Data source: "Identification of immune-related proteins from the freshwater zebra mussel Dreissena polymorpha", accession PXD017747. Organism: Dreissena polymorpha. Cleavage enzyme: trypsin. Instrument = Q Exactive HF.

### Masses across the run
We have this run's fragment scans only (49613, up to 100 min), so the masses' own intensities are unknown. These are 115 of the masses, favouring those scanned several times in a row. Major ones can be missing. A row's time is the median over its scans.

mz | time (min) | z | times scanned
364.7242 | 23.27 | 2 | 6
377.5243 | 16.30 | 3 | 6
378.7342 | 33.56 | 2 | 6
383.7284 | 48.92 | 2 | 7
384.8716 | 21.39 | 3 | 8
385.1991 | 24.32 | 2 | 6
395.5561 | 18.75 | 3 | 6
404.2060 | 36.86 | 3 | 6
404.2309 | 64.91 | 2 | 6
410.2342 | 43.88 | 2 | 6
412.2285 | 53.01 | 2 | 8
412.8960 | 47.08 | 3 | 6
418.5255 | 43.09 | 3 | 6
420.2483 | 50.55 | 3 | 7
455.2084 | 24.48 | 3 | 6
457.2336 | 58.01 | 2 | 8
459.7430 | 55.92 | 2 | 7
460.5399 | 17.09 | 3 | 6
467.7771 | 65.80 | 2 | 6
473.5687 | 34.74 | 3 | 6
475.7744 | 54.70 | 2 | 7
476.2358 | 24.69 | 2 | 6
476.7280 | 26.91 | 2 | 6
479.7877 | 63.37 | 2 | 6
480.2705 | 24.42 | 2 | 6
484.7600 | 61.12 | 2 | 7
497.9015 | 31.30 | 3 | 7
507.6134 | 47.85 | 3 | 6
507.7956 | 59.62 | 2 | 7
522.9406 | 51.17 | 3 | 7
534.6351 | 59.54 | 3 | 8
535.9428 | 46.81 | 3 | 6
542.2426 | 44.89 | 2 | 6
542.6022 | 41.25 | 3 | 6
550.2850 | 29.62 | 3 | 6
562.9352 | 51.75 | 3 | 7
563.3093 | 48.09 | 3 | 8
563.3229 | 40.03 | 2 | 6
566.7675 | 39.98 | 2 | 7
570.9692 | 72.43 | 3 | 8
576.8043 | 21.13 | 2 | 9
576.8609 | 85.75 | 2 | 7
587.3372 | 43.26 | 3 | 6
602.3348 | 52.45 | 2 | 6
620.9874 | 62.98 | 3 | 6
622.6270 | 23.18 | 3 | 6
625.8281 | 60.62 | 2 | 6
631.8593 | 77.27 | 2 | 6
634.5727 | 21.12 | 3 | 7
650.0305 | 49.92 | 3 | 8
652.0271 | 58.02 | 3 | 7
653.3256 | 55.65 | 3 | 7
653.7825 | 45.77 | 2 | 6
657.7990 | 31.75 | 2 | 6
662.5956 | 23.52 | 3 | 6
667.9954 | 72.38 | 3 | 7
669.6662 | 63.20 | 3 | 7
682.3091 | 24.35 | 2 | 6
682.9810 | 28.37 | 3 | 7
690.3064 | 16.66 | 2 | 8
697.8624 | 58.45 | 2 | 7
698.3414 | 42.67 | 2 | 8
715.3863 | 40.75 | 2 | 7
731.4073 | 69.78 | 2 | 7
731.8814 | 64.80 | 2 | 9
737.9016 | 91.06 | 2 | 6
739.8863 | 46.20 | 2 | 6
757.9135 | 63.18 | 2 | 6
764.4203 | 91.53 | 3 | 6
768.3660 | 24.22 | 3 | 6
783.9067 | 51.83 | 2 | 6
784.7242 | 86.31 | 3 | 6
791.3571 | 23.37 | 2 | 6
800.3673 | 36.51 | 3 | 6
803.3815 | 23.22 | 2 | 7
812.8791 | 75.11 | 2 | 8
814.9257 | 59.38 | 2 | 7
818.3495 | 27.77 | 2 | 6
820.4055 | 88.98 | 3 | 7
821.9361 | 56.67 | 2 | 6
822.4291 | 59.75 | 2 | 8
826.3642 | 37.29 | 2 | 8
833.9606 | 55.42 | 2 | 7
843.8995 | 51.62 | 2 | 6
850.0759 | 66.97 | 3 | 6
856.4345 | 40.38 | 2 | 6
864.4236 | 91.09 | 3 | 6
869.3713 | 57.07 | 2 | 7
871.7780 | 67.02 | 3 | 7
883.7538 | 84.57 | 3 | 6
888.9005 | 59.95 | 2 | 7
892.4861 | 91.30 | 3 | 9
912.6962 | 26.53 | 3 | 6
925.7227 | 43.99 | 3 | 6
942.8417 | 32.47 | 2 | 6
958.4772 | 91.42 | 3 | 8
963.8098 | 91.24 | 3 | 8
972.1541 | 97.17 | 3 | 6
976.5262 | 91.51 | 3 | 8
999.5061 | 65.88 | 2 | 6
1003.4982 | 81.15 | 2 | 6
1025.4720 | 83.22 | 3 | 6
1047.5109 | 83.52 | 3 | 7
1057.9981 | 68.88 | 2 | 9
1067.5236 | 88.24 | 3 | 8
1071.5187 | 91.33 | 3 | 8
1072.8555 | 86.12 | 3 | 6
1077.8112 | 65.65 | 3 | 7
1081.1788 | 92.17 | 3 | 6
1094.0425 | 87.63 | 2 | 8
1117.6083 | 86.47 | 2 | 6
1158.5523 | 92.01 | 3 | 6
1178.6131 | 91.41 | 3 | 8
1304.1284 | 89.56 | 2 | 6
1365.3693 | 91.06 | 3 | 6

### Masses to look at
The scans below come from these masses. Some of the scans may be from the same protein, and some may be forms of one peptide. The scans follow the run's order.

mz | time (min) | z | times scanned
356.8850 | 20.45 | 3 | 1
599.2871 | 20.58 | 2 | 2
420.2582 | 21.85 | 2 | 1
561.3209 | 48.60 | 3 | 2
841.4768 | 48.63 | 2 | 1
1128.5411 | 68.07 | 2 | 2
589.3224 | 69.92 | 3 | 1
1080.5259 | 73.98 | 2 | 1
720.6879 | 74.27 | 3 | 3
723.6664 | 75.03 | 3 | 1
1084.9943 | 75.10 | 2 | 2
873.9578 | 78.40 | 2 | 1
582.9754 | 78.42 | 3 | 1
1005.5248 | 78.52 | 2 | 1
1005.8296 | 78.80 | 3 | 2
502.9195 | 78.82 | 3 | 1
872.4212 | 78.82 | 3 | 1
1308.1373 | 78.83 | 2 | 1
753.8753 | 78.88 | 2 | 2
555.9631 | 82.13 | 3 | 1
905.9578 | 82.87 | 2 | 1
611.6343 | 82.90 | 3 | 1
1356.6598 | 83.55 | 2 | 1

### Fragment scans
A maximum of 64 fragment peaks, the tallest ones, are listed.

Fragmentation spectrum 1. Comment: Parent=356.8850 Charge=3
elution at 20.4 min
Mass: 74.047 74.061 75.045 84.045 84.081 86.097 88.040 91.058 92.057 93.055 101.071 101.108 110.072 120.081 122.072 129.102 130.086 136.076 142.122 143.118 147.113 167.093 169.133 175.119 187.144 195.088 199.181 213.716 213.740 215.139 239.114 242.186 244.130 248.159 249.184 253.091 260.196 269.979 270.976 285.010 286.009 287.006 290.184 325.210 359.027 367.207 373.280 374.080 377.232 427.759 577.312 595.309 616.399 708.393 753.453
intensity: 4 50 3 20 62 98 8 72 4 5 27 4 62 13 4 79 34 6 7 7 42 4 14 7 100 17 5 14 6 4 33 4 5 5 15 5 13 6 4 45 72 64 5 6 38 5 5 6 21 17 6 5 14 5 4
Sequence: TLTHDKLLK
Match confidence: 99%
Interpreted peaks:
74.061,y1²⁺
84.081,imm K-NH3
86.097,imm L/I
88.040,imm D
101.108,imm K
110.072,imm H
129.102,y1-H2O
130.086,y1-NH3
147.113,y1
187.144,y3²⁺
215.139,b2
242.186,y2-H2O
260.196,y2
373.280,y3
377.232,y6²⁺
427.759,y7²⁺
616.399,y5
753.453,y6

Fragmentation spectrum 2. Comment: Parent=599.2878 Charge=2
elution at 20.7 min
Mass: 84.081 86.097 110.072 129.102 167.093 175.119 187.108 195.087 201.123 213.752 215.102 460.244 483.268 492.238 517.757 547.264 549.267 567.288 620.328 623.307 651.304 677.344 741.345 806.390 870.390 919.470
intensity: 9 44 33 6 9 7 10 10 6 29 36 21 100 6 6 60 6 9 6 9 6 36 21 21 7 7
Sequence: VDLEGHPQM[Oxidation]R
Match confidence: 99%
Interpreted peaks:
86.097,imm L/I
110.072,imm H
167.093,int GH-CO
175.119,y1
187.108,a2
195.087,int GH
215.102,b2
483.268,y4-CH4SO
492.238,y8²⁺
547.264,y4
567.288,parent-CH4SO²⁺
620.328,y5-CH4SO
651.304,b6
677.344,y6-CH4SO
741.345,y6
806.390,y7-CH4SO
870.390,y7
919.470,y8-CH4SO

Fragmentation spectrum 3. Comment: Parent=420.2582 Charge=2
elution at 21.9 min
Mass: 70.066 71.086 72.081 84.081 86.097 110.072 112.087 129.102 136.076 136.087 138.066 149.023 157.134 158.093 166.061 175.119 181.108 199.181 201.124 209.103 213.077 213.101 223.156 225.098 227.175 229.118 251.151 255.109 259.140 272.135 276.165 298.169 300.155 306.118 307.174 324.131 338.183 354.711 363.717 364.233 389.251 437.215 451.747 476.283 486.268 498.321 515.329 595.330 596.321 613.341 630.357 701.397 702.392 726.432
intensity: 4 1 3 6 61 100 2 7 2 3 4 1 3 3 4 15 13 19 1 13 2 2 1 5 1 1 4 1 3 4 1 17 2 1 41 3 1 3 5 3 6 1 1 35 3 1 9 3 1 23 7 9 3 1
Sequence: IIHSLTR
Match confidence: 95%
Interpreted peaks:
86.097,imm L/I
110.072,imm H
112.087,imm R-NH3
158.093,y1-NH3
175.119,y1
199.181,a2
201.124,int SL
223.156,int IH-CO
225.098,int HS
227.175,b2
251.151,int IH
259.140,y2-NH3
276.165,y2
298.169,y5-H2O²⁺
307.174,y5²⁺
338.183,int IHS
354.711,y6-H2O²⁺
363.717,y6²⁺
364.233,b3
389.251,y3
476.283,y4
595.330,y5-H2O
613.341,y5
726.432,y6
Probable co-eluting peptide: HADLLNR, charge 2, m/z 419.73; its peaks: b2 209.103, b3 324.131, b4 437.215, y4 515.329, y5 630.357, y6 701.397

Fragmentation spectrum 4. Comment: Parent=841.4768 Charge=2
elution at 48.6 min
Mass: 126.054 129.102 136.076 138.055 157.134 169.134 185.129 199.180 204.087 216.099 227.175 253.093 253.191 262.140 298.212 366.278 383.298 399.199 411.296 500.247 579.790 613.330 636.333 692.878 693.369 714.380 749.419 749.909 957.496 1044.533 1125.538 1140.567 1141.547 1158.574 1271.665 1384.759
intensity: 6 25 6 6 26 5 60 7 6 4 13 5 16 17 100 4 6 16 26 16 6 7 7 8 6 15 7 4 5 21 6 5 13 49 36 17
Sequence: ALLLLNSDKTLTHDK
Match confidence: 99%
Interpreted peaks:
129.102,y1-H2O
157.134,a2
185.129,b2
199.180,int LL-CO
227.175,int LL
253.093,int HD
262.140,y2
298.212,b3
399.199,y3
411.296,b4
500.247,y4
579.790,y10²⁺
613.330,y5
636.333,y11²⁺
692.878,y12²⁺
714.380,y6
749.419,y13²⁺
957.496,y8
1044.533,y9
1140.567,y10-H2O
1141.547,y10-NH3
1158.574,y10
1271.665,y11
1384.759,y12

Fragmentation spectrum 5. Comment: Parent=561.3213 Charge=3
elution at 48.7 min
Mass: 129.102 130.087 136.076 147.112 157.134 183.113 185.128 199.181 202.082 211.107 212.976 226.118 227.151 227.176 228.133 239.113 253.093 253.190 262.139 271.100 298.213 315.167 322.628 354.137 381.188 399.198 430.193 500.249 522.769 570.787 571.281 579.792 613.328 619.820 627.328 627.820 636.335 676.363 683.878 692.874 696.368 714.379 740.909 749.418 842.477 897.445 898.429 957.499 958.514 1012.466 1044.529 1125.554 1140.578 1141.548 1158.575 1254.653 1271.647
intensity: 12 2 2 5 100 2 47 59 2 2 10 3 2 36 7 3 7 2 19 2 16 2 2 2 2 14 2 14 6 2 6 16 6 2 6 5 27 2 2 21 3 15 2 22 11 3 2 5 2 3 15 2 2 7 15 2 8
Same neutral mass as scan 4, in a different charge state and at about the same time. The peaks in common include that scan's y8, y9, y10, y10²⁺, y11, y11²⁺, y12²⁺ and y13²⁺.
Sequence: ALLLLNSDKTLTHDK
Match confidence: 99%
Interpreted peaks:
129.102,y1-H2O
130.087,y1-NH3
147.112,y1
157.134,a2
185.128,b2
199.181,int LL-CO
202.082,int NS
227.176,int LL
228.133,int LN
239.113,int TH
253.093,int HD
262.139,y2
298.213,b3
315.167,int LNS
381.188,y3-H2O
399.198,y3
430.193,int LNSD
500.249,y4
522.769,y9²⁺
570.787,y10-H2O²⁺
571.281,y10-NH3²⁺
579.792,y10²⁺
613.328,y5
627.328,y11-H2O²⁺
627.820,y11-NH3²⁺
636.335,y11²⁺
683.878,y12-H2O²⁺
692.874,y12²⁺
696.368,y6-H2O
714.379,y6
740.909,y13-NH3²⁺
749.418,y13²⁺
842.477,y7
957.499,y8
1044.529,y9
1140.578,y10-H2O
1141.548,y10-NH3
1158.575,y10
1271.647,y11

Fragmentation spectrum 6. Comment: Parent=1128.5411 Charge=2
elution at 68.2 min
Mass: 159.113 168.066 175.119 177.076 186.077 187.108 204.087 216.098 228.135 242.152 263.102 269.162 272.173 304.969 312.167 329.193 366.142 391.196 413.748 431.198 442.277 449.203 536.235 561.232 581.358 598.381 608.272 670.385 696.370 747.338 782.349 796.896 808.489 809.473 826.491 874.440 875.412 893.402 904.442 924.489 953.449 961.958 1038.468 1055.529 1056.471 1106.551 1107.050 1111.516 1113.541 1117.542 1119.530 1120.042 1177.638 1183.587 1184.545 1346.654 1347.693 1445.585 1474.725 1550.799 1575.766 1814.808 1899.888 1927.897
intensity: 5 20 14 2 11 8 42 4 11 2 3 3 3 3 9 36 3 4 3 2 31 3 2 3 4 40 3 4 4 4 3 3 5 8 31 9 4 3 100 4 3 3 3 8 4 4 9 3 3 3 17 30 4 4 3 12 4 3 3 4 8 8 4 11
Sequence: SVFDSQTQYQMDIDRLPGR
Match confidence: 99%
Interpreted peaks:
159.113,a2
175.119,y1
187.108,b2
216.098,int SQ
263.102,int FD
312.167,y3-NH3
329.193,y3
431.198,b4-H2O
442.277,y4
449.203,b4
536.235,b5
581.358,y5-NH3
598.381,y5
696.370,y6-NH3
747.338,b7-H2O
796.896,y13²⁺
808.489,y7-H2O
809.473,y7-NH3
826.491,y7
893.402,b8
904.442,y15²⁺
924.489,y8-NH3
953.449,y16-NH3²⁺
961.958,y16²⁺
1055.529,y9-NH3
1056.471,b9
1119.530,parent-H2O²⁺
1120.042,parent-NH3²⁺
1183.587,y10-NH3
1346.654,y11-NH3
1474.725,y12-NH3
1575.766,y13-NH3
1814.808,b15
1899.888,a16
1927.897,b16

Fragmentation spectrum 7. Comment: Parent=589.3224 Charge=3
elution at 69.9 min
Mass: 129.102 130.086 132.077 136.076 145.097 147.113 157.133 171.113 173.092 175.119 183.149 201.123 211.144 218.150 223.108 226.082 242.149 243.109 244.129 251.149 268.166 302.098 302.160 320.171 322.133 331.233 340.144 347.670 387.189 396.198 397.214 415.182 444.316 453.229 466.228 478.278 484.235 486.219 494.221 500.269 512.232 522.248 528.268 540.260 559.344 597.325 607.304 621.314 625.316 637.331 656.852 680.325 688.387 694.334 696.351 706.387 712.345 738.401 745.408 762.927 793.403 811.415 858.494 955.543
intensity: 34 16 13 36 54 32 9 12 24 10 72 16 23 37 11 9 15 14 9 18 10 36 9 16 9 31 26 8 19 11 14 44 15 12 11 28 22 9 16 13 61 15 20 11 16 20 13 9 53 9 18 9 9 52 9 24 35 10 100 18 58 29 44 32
Sequence: TAAMHLSVPLGEDIIAK
Match confidence: 99%
Interpreted peaks:
129.102,y1-H2O
130.086,y1-NH3
145.097,a2
147.113,y1
171.113,int LG
173.092,b2
183.149,int PL-CO
201.123,y2-NH3
211.144,int PL
218.150,y2
244.129,b3
251.149,int HL
268.166,int PLG
302.098,int GED
331.233,y3
340.144,int AMH
347.670,b7-H2O²⁺
415.182,int LGED
444.316,y4
453.229,int AMHL
478.278,y9²⁺
484.235,a5
494.221,b5-H2O
512.232,b5
559.344,y5
607.304,b6-H2O
625.316,b6
688.387,y6
694.334,b7-H2O
712.345,b7
745.408,y7
793.403,b8-H2O
811.415,b8
858.494,y8
955.543,y9

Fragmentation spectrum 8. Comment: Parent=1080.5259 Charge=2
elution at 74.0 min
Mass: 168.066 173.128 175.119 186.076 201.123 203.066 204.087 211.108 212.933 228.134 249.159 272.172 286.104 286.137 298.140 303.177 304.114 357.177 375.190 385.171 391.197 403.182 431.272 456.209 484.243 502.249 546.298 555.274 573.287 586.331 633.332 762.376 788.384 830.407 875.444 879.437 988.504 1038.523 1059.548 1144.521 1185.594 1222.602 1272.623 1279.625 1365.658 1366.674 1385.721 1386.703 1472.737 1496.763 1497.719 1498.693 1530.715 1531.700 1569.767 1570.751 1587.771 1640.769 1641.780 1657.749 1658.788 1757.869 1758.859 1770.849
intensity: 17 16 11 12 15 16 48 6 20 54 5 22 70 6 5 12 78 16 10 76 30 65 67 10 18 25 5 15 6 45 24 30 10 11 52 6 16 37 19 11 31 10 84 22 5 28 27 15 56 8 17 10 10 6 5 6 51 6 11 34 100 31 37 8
Sequence: SDTVVADSLSFYIESDQRK
Match confidence: 99%
Interpreted peaks:
173.128,int TV-CO
201.123,int TV
203.066,b2
286.104,b3-H2O
286.137,int VAD
304.114,b3
375.190,a4
385.171,b4-H2O
403.182,b4
431.272,y3
484.243,b5-H2O
502.249,b5
546.298,y4
555.274,b6-H2O
573.287,b6
633.332,y5
762.376,y6
879.437,y15²⁺
1038.523,y8
1185.594,y9
1272.623,y10
1385.721,y11
1472.737,y12
1569.767,y13-H2O
1570.751,y13-NH3
1587.771,y13
1641.780,y14-NH3
1658.788,y14
1757.869,y15
1758.859,y15 13C

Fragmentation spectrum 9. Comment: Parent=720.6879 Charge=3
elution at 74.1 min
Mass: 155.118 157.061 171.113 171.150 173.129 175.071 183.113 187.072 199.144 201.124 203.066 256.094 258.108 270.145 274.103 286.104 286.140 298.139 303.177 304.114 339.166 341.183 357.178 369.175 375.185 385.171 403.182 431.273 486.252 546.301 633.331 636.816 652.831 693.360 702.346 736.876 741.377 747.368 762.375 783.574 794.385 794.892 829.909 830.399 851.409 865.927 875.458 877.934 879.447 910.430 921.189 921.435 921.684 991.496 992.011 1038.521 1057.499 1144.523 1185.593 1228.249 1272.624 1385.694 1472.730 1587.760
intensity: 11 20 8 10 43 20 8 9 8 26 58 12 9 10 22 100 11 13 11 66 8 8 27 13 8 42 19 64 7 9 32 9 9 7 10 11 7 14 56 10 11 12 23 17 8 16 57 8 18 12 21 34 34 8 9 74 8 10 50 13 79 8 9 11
The same neutral mass as scan 8, in a different charge state and at about the same time. Shared peaks include scan 8's y6, y8, y9, y10, y11, y12, y13 and y15²⁺.
Sequence: SDTVVADSLSFYIESDQRK
Match confidence: 99%
Interpreted peaks:
171.113,int VA
171.150,int VV-CO
173.129,int TV-CO
175.071,a2
183.113,int TV-H2O
187.072,int AD
199.144,int VV
201.124,int TV
203.066,b2
256.094,int ADS-H2O
274.103,int ADS
286.104,b3-H2O
286.140,int VAD
304.114,b3
375.185,a4
385.171,b4-H2O
403.182,b4
431.273,y3
546.301,y4
633.331,y5
636.816,y10²⁺
693.360,y11²⁺
736.876,y12²⁺
762.375,y6
794.385,y13²⁺
794.892,y13²⁺ 13C
829.909,y14²⁺
875.458,y7
879.447,y15²⁺
1038.521,y8
1185.593,y9
1272.624,y10
1385.694,y11
1472.730,y12
1587.760,y13

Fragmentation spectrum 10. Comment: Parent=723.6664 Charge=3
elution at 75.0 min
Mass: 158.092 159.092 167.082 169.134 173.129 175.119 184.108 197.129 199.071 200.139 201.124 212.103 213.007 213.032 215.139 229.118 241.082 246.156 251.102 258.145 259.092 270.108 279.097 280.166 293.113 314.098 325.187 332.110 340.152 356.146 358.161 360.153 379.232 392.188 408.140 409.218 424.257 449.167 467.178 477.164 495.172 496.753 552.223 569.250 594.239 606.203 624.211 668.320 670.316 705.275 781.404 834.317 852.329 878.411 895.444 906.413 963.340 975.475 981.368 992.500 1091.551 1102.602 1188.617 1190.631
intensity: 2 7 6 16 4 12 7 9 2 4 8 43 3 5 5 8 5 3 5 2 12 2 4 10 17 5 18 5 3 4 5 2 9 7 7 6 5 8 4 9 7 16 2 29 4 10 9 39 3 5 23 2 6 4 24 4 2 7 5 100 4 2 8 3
Sequence: ESDYEVEEPVPNIVC[Carbamidomethyl]YAR
Match confidence: 99%
Interpreted peaks:
158.092,y1-NH3
169.134,int PV-CO
175.119,y1
184.108,int PN-CO
197.129,int PV
199.071,b2-H2O
201.124,int EV-CO
212.103,int PN
229.118,int EV
241.082,int EE-H2O
246.156,y2
251.102,int DY-CO
259.092,int EE
279.097,int DY
293.113,int YE
314.098,b3-H2O
325.187,int PNI
332.110,b3
340.152,int EVE-H2O
356.146,int EEP
358.161,int EVE
392.188,y3-NH3
408.140,int DYE
409.218,y3
424.257,int VPNI
467.178,a4
477.164,b4-H2O
495.172,b4
496.753,y8²⁺
552.223,y4-NH3
569.250,y4
606.203,b5-H2O
624.211,b5
668.320,y5
705.275,b6-H2O
781.404,y6
834.317,b7-H2O
852.329,b7
878.411,y7-NH3
895.444,y7
975.475,y8-NH3
981.368,b8
992.500,y8
1188.617,y10

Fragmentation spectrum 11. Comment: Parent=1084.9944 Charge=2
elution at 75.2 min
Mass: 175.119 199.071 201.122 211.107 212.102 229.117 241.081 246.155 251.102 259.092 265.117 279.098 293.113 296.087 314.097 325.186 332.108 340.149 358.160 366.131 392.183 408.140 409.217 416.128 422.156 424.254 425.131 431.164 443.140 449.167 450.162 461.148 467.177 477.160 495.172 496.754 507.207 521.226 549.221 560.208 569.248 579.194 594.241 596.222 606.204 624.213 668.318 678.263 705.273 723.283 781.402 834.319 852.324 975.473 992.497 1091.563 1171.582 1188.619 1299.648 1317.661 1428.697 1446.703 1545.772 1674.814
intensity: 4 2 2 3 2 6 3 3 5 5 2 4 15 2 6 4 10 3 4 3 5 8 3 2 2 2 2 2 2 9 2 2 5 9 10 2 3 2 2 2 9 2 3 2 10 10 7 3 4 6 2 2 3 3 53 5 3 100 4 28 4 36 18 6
The same neutral mass as scan 10, in a different charge state and at about the same time. Recurring here: scan 10's y1, y2, y3, y4, y5, y6, y8 and y10.
Sequence: ESDYEVEEPVPNIVC[Carbamidomethyl]YAR
Match confidence: 99%
Interpreted peaks:
175.119,y1
199.071,b2-H2O
201.122,int EV-CO
211.107,int EV-H2O
212.102,int PN
229.117,int EV
241.081,int EE-H2O
246.155,y2
251.102,int DY-CO
259.092,int EE
265.117,int YE-CO
279.098,int DY
293.113,int YE
314.097,b3-H2O
325.186,int PNI
332.108,b3
340.149,int EVE-H2O
358.160,int EVE
366.131,int SDY
392.183,int YEV
408.140,int DYE
409.217,y3
424.254,int VPNI
467.177,a4
477.160,b4-H2O
495.172,b4
507.207,int DYEV
521.226,int YEVE
569.248,y4
596.222,a5
606.204,b5-H2O
624.213,b5
668.318,y5
705.273,b6-H2O
723.283,b6
781.402,y6
834.319,b7-H2O
852.324,b7
975.473,y8-NH3
992.497,y8
1091.563,y9
1171.582,y10-NH3
1188.619,y10
1299.648,y11-H2O
1317.661,y11
1428.697,y12-H2O
1446.703,y12
1545.772,y13
1674.814,y14

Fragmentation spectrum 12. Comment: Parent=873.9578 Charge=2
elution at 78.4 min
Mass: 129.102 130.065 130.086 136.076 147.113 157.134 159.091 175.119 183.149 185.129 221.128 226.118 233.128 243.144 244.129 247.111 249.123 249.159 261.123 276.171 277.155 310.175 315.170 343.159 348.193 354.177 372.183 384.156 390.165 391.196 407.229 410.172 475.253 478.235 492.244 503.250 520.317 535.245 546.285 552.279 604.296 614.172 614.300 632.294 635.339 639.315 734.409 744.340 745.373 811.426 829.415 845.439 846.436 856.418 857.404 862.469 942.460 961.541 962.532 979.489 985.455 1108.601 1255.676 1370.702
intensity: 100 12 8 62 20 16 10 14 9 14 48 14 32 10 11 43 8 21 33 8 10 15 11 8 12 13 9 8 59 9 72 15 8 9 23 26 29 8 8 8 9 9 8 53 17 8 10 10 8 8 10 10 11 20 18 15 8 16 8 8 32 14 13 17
Sequence: TFKDFFVQVDLPYK
Match confidence: 99%
Interpreted peaks:
129.102,y1-H2O
130.086,y1-NH3
136.076,imm Y
147.113,y1
221.128,a2
249.123,b2
310.175,y2
343.159,int QVD
391.196,int FKD
407.229,y3
410.172,int DFF
492.244,b4
520.317,y4
546.285,y9-NH3²⁺
614.300,b10²⁺
635.339,y5
639.315,b5
734.409,y6
845.439,y7-NH3
846.436,y7-NH3 13C
862.469,y7
961.541,y8
1108.601,y9
1255.676,y10
1370.702,y11

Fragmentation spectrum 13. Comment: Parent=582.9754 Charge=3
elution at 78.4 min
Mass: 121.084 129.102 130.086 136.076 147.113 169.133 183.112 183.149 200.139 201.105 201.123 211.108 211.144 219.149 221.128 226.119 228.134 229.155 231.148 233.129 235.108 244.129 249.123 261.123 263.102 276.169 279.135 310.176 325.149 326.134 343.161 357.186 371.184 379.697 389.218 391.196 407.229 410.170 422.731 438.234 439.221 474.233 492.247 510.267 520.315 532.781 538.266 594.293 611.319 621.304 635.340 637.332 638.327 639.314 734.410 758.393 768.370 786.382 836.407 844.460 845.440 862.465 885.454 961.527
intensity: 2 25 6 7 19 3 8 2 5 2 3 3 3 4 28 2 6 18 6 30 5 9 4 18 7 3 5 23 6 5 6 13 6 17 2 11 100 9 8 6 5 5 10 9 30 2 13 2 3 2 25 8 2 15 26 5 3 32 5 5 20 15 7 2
The same neutral mass as scan 12, in a different charge state and at about the same time. Shared peaks include scan 12's b5, y1, y2, y3, y4, y5, y6 and y7.
Sequence: TFKDFFVQVDLPYK
Match confidence: 99%
Interpreted peaks:
129.102,y1-H2O
130.086,y1-NH3
136.076,imm Y
147.113,y1
183.149,int LP-CO
200.139,int VQ-CO
211.144,int LP
221.128,a2
228.134,int VQ
233.129,int PY-CO
235.108,int DF-CO
244.129,int KD
249.123,b2
261.123,int PY
263.102,int DF
276.169,int FK
310.176,y2
343.161,int QVD
389.218,y3-H2O
391.196,int FKD
407.229,y3
410.170,int DFF
422.731,y7-H2O²⁺
474.233,b4-H2O
492.247,b4
520.315,y4
538.266,int FKDF
611.319,a5
621.304,b5-H2O
635.340,y5
639.314,b5
734.410,y6
758.393,a6
768.370,b6-H2O
786.382,b6
844.460,y7-H2O
845.440,y7-NH3
862.465,y7
885.454,b7

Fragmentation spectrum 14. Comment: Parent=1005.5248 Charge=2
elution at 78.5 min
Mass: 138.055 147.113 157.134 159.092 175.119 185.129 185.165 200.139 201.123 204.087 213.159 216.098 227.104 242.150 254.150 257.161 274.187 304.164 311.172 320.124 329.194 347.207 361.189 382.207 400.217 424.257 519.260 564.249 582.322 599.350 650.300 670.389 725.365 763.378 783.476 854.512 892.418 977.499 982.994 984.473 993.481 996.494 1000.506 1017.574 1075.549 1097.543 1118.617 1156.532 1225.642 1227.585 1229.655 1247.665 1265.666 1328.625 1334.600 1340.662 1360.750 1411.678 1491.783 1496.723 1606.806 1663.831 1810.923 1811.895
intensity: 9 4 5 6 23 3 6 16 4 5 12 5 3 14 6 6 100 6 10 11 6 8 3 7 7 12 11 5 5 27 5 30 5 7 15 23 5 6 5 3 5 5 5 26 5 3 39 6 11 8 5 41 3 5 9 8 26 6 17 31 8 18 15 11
Sequence: AKFGDMLETYAIAPIDVR
Match confidence: 99%
Interpreted peaks:
157.134,int AI-CO
175.119,y1
185.129,int AI
200.139,b2
257.161,y2-NH3
274.187,y2
320.124,int FGD
329.194,b3-H2O
347.207,b3
519.260,b5
582.322,y5-NH3
599.350,y5
650.300,b6
670.389,y6
763.378,b7
783.476,y7
854.512,y8
892.418,b8
993.481,b9
1017.574,y9
1118.617,y10
1156.532,b10
1227.585,b11
1229.655,y11-H2O
1247.665,y11
1340.662,b12
1360.750,y12
1411.678,b13
1491.783,y13
1606.806,y14
1663.831,y15
1810.923,y16

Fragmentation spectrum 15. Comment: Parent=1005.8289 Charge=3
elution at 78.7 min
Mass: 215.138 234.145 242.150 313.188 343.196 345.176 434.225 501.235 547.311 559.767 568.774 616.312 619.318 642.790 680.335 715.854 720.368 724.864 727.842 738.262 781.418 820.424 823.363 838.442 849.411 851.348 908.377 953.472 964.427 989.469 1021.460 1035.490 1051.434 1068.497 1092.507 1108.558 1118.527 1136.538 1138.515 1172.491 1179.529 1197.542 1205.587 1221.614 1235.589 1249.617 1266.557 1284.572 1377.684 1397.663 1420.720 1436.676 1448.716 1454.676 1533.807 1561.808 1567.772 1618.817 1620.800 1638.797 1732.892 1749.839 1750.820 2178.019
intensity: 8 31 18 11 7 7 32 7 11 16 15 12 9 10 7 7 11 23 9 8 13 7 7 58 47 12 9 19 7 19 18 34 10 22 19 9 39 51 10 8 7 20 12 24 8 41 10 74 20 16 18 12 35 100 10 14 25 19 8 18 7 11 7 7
Sequence: FRDSITEWTIQAIGISEDDGPHIAESK
Match confidence: 99%
Interpreted peaks:
215.138,int IT
234.145,y2
242.150,int IQ
313.188,int IQA
343.196,int TIQ
345.176,y3-H2O
434.225,y4
547.311,y5
559.767,b9-H2O²⁺
568.774,b9²⁺
616.312,b10-H2O²⁺
619.318,b5
642.790,y12²⁺
680.335,b11-H2O²⁺
715.854,b12-H2O²⁺
720.368,b6
724.864,b12²⁺
727.842,y14²⁺
781.418,y7
820.424,y8-H2O
838.442,y8
849.411,b7
953.472,y9
1035.490,b8
1068.497,y10
1118.527,b9-H2O
1136.538,b9
1179.529,y11-H2O
1197.542,y11
1249.617,b10
1266.557,y12-H2O
1284.572,y12
1377.684,b11
1397.663,y13
1420.720,a12
1436.676,y14-H2O
1448.716,b12
1454.676,y14
1533.807,a13
1561.808,b13
1567.772,y15
1618.817,b14
1620.800,y16-H2O
1638.797,y16
1749.839,y17-NH3
2178.019,b19

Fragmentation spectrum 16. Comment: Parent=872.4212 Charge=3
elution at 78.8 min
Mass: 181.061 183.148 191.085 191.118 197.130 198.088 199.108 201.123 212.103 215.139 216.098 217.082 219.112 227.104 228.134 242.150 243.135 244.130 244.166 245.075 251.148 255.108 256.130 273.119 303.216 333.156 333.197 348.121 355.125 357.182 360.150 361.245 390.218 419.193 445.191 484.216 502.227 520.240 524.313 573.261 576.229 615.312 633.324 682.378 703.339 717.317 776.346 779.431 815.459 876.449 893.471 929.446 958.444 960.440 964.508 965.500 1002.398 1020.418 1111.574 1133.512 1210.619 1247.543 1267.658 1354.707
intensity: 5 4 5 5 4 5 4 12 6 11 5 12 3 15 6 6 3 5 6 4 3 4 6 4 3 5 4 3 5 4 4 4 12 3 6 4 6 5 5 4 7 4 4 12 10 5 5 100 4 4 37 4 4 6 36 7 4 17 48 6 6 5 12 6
Sequence: TDSSGQSLEDLQSGVFANPGTYTLK
Match confidence: 99%
Interpreted peaks:
191.118,int FA-CO
197.130,int TL-H2O
198.088,int QS-H2O
201.123,int SL
212.103,int NP
215.139,int TL
216.098,int QS
217.082,b2
219.112,int FA
242.150,int LQ
243.135,int LE
244.130,int SGV
255.108,int SGQ-H2O
256.130,int PGT
273.119,int SGQ
333.156,int FAN
360.150,int SSGQ
361.245,y3
390.218,y7²⁺
419.193,int PGTY
445.191,int SLED
520.240,int PGTYT
524.313,y4
576.229,b6
633.324,int PGTYTL
682.378,y6
776.346,b8
779.431,y7
876.449,y8-NH3
893.471,y8
964.508,y9
1002.398,b10-H2O
1020.418,b10
1111.574,y10
1133.512,b11
1267.658,y12
1354.707,y13

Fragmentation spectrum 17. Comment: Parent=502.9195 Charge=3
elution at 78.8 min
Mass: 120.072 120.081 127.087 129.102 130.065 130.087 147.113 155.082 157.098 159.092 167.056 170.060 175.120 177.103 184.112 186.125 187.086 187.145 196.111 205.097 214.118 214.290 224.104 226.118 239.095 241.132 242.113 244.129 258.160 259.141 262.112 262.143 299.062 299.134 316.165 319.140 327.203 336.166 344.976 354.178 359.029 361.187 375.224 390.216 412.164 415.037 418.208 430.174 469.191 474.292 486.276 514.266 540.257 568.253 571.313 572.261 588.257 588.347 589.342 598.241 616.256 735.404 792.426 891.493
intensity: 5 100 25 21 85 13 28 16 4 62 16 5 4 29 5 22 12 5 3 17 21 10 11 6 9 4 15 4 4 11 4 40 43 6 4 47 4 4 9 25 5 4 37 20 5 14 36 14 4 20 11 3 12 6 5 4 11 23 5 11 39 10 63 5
Sequence: GPSGMWVGFNVIDK
Match confidence: 99%
Interpreted peaks:
120.081,imm F
127.087,a2
129.102,y1-H2O
130.087,y1-NH3
147.113,y1
155.082,b2
157.098,int VG
159.092,imm W
177.103,int GF-CO
205.097,int GF
214.118,a3
224.104,b3-H2O
242.113,b3
244.129,y2-H2O
262.143,y2
299.134,b4
319.140,int GFN
327.203,int NVI
361.187,int FNV
375.224,y3
412.164,b5-H2O
418.208,int VGFN
430.174,b5
474.292,y4
571.313,y5-NH3
588.257,a6
598.241,b6-H2O
616.256,b6
735.404,y6
792.426,y7
891.493,y8

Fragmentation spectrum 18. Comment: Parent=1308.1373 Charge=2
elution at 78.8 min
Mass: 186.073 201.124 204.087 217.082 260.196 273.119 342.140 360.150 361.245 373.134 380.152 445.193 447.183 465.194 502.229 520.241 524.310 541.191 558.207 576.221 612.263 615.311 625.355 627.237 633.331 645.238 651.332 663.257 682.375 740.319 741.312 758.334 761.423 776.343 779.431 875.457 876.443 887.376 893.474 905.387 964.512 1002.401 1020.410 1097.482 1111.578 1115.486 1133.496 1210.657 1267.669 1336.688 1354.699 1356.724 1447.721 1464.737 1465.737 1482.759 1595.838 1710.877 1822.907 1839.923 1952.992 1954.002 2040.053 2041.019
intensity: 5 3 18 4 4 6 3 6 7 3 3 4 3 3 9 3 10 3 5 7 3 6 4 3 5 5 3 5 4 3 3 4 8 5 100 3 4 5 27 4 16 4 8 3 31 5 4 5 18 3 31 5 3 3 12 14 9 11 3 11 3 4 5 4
Same neutral mass as scan 16, in a different charge state and at about the same time. Shared peaks include that scan's y4, y6, y7, y8, y9, y10, y12 and y13.
Sequence: TDSSGQSLEDLQSGVFANPGTYTLK
Match confidence: 90%
Interpreted peaks:
201.124,int SL
217.082,b2
260.196,y2
273.119,int SGQ
360.150,int SSGQ
361.245,y3
373.134,b4-H2O
445.193,int SLED
520.241,int PGTYT
524.310,y4
576.221,b6
625.355,y5
663.257,b7
682.375,y6
758.334,b8-H2O
761.423,y7-H2O
776.343,b8
779.431,y7
875.457,y8-H2O
876.443,y8-NH3
887.376,b9-H2O
893.474,y8
905.387,b9
964.512,y9
1002.401,b10-H2O
1020.410,b10
1111.578,y10
1115.486,b11-H2O
1133.496,b11
1210.657,y11
1267.669,y12
1336.688,y13-H2O
1354.699,y13
1464.737,y14-H2O
1465.737,y14-NH3
1482.759,y14
1595.838,y15
1710.877,y16
1822.907,y17-NH3
1839.923,y17
1952.992,y18
1954.002,y18 13C

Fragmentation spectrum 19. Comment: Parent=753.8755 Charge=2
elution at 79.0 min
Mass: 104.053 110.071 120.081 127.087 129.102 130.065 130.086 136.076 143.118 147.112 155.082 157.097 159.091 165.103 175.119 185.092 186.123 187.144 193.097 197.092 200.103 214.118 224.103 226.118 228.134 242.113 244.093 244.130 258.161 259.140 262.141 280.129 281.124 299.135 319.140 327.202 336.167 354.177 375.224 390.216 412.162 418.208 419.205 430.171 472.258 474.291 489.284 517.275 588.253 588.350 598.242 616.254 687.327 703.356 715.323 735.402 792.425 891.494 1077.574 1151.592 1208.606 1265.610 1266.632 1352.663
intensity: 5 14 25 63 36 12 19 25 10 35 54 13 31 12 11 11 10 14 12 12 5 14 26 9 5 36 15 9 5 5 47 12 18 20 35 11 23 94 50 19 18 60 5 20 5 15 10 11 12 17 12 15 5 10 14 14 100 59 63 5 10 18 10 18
The same neutral mass as scan 17, in a different charge state and at about the same time. Recurring here: that scan's b6, y1, y2, y3, y4, y6, y7 and y8.
Sequence: GPSGMWVGFNVIDK
Match confidence: 99%
Interpreted peaks:
104.053,imm M
120.081,imm F
127.087,a2
129.102,y1-H2O
130.086,y1-NH3
147.112,y1
155.082,b2
157.097,int VG
159.091,imm W
185.092,int PS
214.118,a3
224.103,b3-H2O
242.113,b3
244.130,y2-H2O
262.141,y2
281.124,b4-H2O
299.135,b4
319.140,int GFN
327.202,int NVI
375.224,y3
412.162,b5-H2O
418.208,int VGFN
430.171,b5
474.291,y4
598.242,b6-H2O
616.254,b6
687.327,a7
715.323,b7
735.402,y6
792.425,y7
891.494,y8
1077.574,y9
1208.606,y10
1352.663,y12

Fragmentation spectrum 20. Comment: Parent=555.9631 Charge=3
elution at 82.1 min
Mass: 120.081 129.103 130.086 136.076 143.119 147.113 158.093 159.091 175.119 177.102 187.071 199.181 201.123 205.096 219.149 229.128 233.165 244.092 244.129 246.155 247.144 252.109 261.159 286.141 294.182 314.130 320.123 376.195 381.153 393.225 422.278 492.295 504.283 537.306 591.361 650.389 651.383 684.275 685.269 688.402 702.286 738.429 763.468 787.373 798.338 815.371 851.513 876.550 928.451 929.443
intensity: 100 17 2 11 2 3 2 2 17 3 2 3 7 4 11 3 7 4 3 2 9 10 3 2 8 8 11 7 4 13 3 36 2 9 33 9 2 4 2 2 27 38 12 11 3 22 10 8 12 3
Sequence: HNEYTGILFVVFAR
Match confidence: 99%
Interpreted peaks:
120.081,imm F
136.076,imm Y
158.093,y1-NH3
175.119,y1
219.149,int FV-CO
229.128,y2-NH3
233.165,int LF-CO
244.092,int NE
246.155,y2
247.144,int FV
252.109,b2
261.159,int LF
314.130,b5-H2O²⁺
376.195,y3-NH3
381.153,b3
393.225,y3
492.295,y4
591.361,y5
684.275,b6-H2O
702.286,b6
738.429,y6
787.373,a7
798.338,b7-NH3
815.371,b7
851.513,y7
928.451,b8

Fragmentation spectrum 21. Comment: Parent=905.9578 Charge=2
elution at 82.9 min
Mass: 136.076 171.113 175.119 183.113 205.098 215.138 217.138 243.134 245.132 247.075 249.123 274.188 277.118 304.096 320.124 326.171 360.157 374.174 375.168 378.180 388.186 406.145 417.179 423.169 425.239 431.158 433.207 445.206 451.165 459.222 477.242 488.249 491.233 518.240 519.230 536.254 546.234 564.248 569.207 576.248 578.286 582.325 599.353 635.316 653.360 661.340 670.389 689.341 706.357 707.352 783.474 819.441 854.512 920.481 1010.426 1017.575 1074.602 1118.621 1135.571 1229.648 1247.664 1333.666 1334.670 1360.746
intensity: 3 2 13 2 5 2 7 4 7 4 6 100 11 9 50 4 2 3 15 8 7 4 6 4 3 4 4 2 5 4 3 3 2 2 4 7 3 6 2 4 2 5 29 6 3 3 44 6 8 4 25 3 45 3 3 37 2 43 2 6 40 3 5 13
Compared with scan 14, the neutral mass is about 199.13 Da lighter. Recurring here: that scan's y5, y6, y7, y8, y9, y10, y11 and y12. Shifted by that mass: scan 14's b5 to 320.124 (b3 here), b6 to 451.165 (b4 here), b7 to 564.248 (b5 here).
Sequence: FGDMLETYAIAPIDVR
Match confidence: 99%
Interpreted peaks:
136.076,imm Y
175.119,y1
205.098,b2
215.138,int LE-CO
217.138,int ML-CO
243.134,int LE
245.132,int ML
247.075,int DM
274.188,y2
304.096,int GDM
320.124,b3
326.171,int PID
360.157,int DML
374.174,int MLE
417.179,int GDML
423.169,a4
425.239,int PIDV
451.165,b4
536.254,a5
546.234,b5-H2O
564.248,b5
582.325,y5-NH3
599.353,y5
653.360,y6-NH3
670.389,y6
783.474,y7
854.512,y8
1010.426,b9-H2O
1017.575,y9
1118.621,y10
1229.648,y11-H2O
1247.664,y11
1360.746,y12

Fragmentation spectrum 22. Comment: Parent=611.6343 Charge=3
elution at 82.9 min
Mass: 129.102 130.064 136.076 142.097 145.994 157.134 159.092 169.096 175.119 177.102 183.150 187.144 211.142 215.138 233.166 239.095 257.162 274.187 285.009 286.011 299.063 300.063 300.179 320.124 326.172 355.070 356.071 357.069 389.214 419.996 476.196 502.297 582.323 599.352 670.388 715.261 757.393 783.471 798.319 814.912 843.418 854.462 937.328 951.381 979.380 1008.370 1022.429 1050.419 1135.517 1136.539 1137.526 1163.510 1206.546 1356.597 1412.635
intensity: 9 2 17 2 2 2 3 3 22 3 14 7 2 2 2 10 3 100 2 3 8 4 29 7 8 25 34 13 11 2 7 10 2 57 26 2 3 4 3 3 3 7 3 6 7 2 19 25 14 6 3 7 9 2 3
Compared with scan 21, this peptide measures about 21.98 Da heavier. Recurring here: that scan's b3, y1, y2, y5, y6 and y7.
Sequence: FGDMLETYAIAPIDVR and a sodium ion in place of a proton (+21.982 Da), position not fixed by the fragments
Match confidence: 90%
Interpreted peaks:
136.076,imm Y
169.096,int AP
175.119,y1
177.102,a2
183.150,int PI-CO
211.142,int PI
257.162,y2-NH3
274.187,y2
300.179,y5²⁺
320.124,b3
326.172,int PID
389.214,y3
502.297,y4
582.323,y5-NH3
599.352,y5
670.388,y6
715.261,b6
757.393,y13²⁺
783.471,y7
798.319,b7-H2O
814.912,y14²⁺
843.418,y15²⁺
979.380,b8
1022.429,a9
1050.419,b9
1135.517,a10
1163.510,b10

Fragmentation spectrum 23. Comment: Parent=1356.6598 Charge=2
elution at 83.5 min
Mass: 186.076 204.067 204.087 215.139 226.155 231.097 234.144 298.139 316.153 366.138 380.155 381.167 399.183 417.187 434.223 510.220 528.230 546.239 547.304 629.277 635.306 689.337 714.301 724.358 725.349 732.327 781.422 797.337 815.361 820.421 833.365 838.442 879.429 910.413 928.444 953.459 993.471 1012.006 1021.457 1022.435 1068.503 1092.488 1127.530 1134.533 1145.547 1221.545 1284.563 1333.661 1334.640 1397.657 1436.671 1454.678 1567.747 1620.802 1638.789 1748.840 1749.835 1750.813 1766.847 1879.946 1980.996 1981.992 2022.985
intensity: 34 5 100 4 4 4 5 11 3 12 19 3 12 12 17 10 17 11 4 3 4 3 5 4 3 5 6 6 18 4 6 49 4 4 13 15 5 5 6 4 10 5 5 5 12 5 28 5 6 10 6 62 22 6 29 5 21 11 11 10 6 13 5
Relative to scan 15, the neutral mass is about 303.16 Da lighter. Recurring here: scan 15's y8, y9, y10, y12, y13, y14, y15 and y16. Moved by the same mass: that scan's b5 to 316.153 (b3 here), b7 to 546.239 (b5 here), b8 to 732.327 (b6 here), b9 to 833.365 (b7 here), b12 to 1145.547 (b10 here).
Sequence: DSITEWTIQAIGISEDDGPHIAESK
Match confidence: 99%
Interpreted peaks:
215.139,int IT
231.097,int TE
234.144,y2
298.139,b3-H2O
316.153,b3
399.183,b4-H2O
434.223,y4
528.230,b5-H2O
546.239,b5
547.304,y5
714.301,b6-H2O
732.327,b6
781.422,y7
815.361,b7-H2O
820.421,y8-H2O
833.365,b7
838.442,y8
928.444,b8-H2O
953.459,y9
1068.503,y10
1127.530,b10-H2O
1145.547,b10
1284.563,y12
1397.657,y13
1436.671,y14-H2O
1454.678,y14
1567.747,y15
1620.802,y16-H2O
1638.789,y16
1748.840,y17-H2O
1749.835,y17-NH3
1766.847,y17
1879.946,y18
1980.996,y19
1981.992,y19 13C

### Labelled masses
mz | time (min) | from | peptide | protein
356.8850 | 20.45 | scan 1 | TLTHDKLLK | NTR domain-containing protein (A0A9D4E2J1)
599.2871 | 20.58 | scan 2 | VDLEGHPQM[Oxidation]R | NTR domain-containing protein (A0A9D4E2J1)
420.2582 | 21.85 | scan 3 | IIHSLTR | NTR domain-containing protein (A0A9D4E2J1)
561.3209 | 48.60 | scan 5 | ALLLLNSDKTLTHDK | NTR domain-containing protein (A0A9D4E2J1)
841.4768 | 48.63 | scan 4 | ALLLLNSDKTLTHDK | NTR domain-containing protein (A0A9D4E2J1)
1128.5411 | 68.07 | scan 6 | SVFDSQTQYQMDIDRLPGR | NTR domain-containing protein (A0A9D4E2J1)
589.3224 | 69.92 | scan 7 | TAAMHLSVPLGEDIIAK | NTR domain-containing protein (A0A9D4E2J1)
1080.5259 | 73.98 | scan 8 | SDTVVADSLSFYIESDQRK | NTR domain-containing protein (A0A9D4E2J1)
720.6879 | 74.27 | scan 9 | SDTVVADSLSFYIESDQRK | NTR domain-containing protein (A0A9D4E2J1)
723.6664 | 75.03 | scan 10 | ESDYEVEEPVPNIVC[Carbamidomethyl]YAR | NTR domain-containing protein (A0A9D4E2J1)
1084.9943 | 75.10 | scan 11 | ESDYEVEEPVPNIVC[Carbamidomethyl]YAR | NTR domain-containing protein (A0A9D4E2J1)
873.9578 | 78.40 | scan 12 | TFKDFFVQVDLPYK | NTR domain-containing protein (A0A9D4E2J1)
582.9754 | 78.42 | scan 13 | TFKDFFVQVDLPYK | NTR domain-containing protein (A0A9D4E2J1)
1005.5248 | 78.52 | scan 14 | AKFGDMLETYAIAPIDVR | NTR domain-containing protein (A0A9D4E2J1)
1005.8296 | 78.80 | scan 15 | FRDSITEWTIQAIGISEDDGPHIAESK | NTR domain-containing protein (A0A9D4E2J1)
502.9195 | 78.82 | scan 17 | GPSGMWVGFNVIDK | NTR domain-containing protein (A0A9D4E2J1)
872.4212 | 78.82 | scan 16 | TDSSGQSLEDLQSGVFANPGTYTLK | NTR domain-containing protein (A0A9D4E2J1)
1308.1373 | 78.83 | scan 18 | TDSSGQSLEDLQSGVFANPGTYTLK | NTR domain-containing protein (A0A9D4E2J1)
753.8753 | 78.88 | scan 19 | GPSGMWVGFNVIDK | NTR domain-containing protein (A0A9D4E2J1)
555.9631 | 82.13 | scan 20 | HNEYTGILFVVFAR | NTR domain-containing protein (A0A9D4E2J1)
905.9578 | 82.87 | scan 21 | FGDMLETYAIAPIDVR | NTR domain-containing protein (A0A9D4E2J1)
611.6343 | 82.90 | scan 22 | FGDMLETYAIAPIDVR, carrying a sodium ion in place of a proton (+21.982 Da) at an undetermined site | NTR domain-containing protein (A0A9D4E2J1)
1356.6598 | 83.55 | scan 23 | DSITEWTIQAIGISEDDGPHIAESK | NTR domain-containing protein (A0A9D4E2J1)

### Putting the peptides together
- Scans 1, 2, 3, 4, 5, 6, 7, 8, 9, 10, 11, 12, 13, 14, 15, 16, 17, 18, 19, 20, 21, 22 and 23: 16 peptides of NTR domain-containing protein (DPMN_172131, A0A9D4E2J1). These scans cover residues 212-229, 403-409, 411-435, 466-475, 483-496, 506-522, 538-556, 580-611, 702-719, 760-778, 808-834 and 838-851 of its 1747 residues.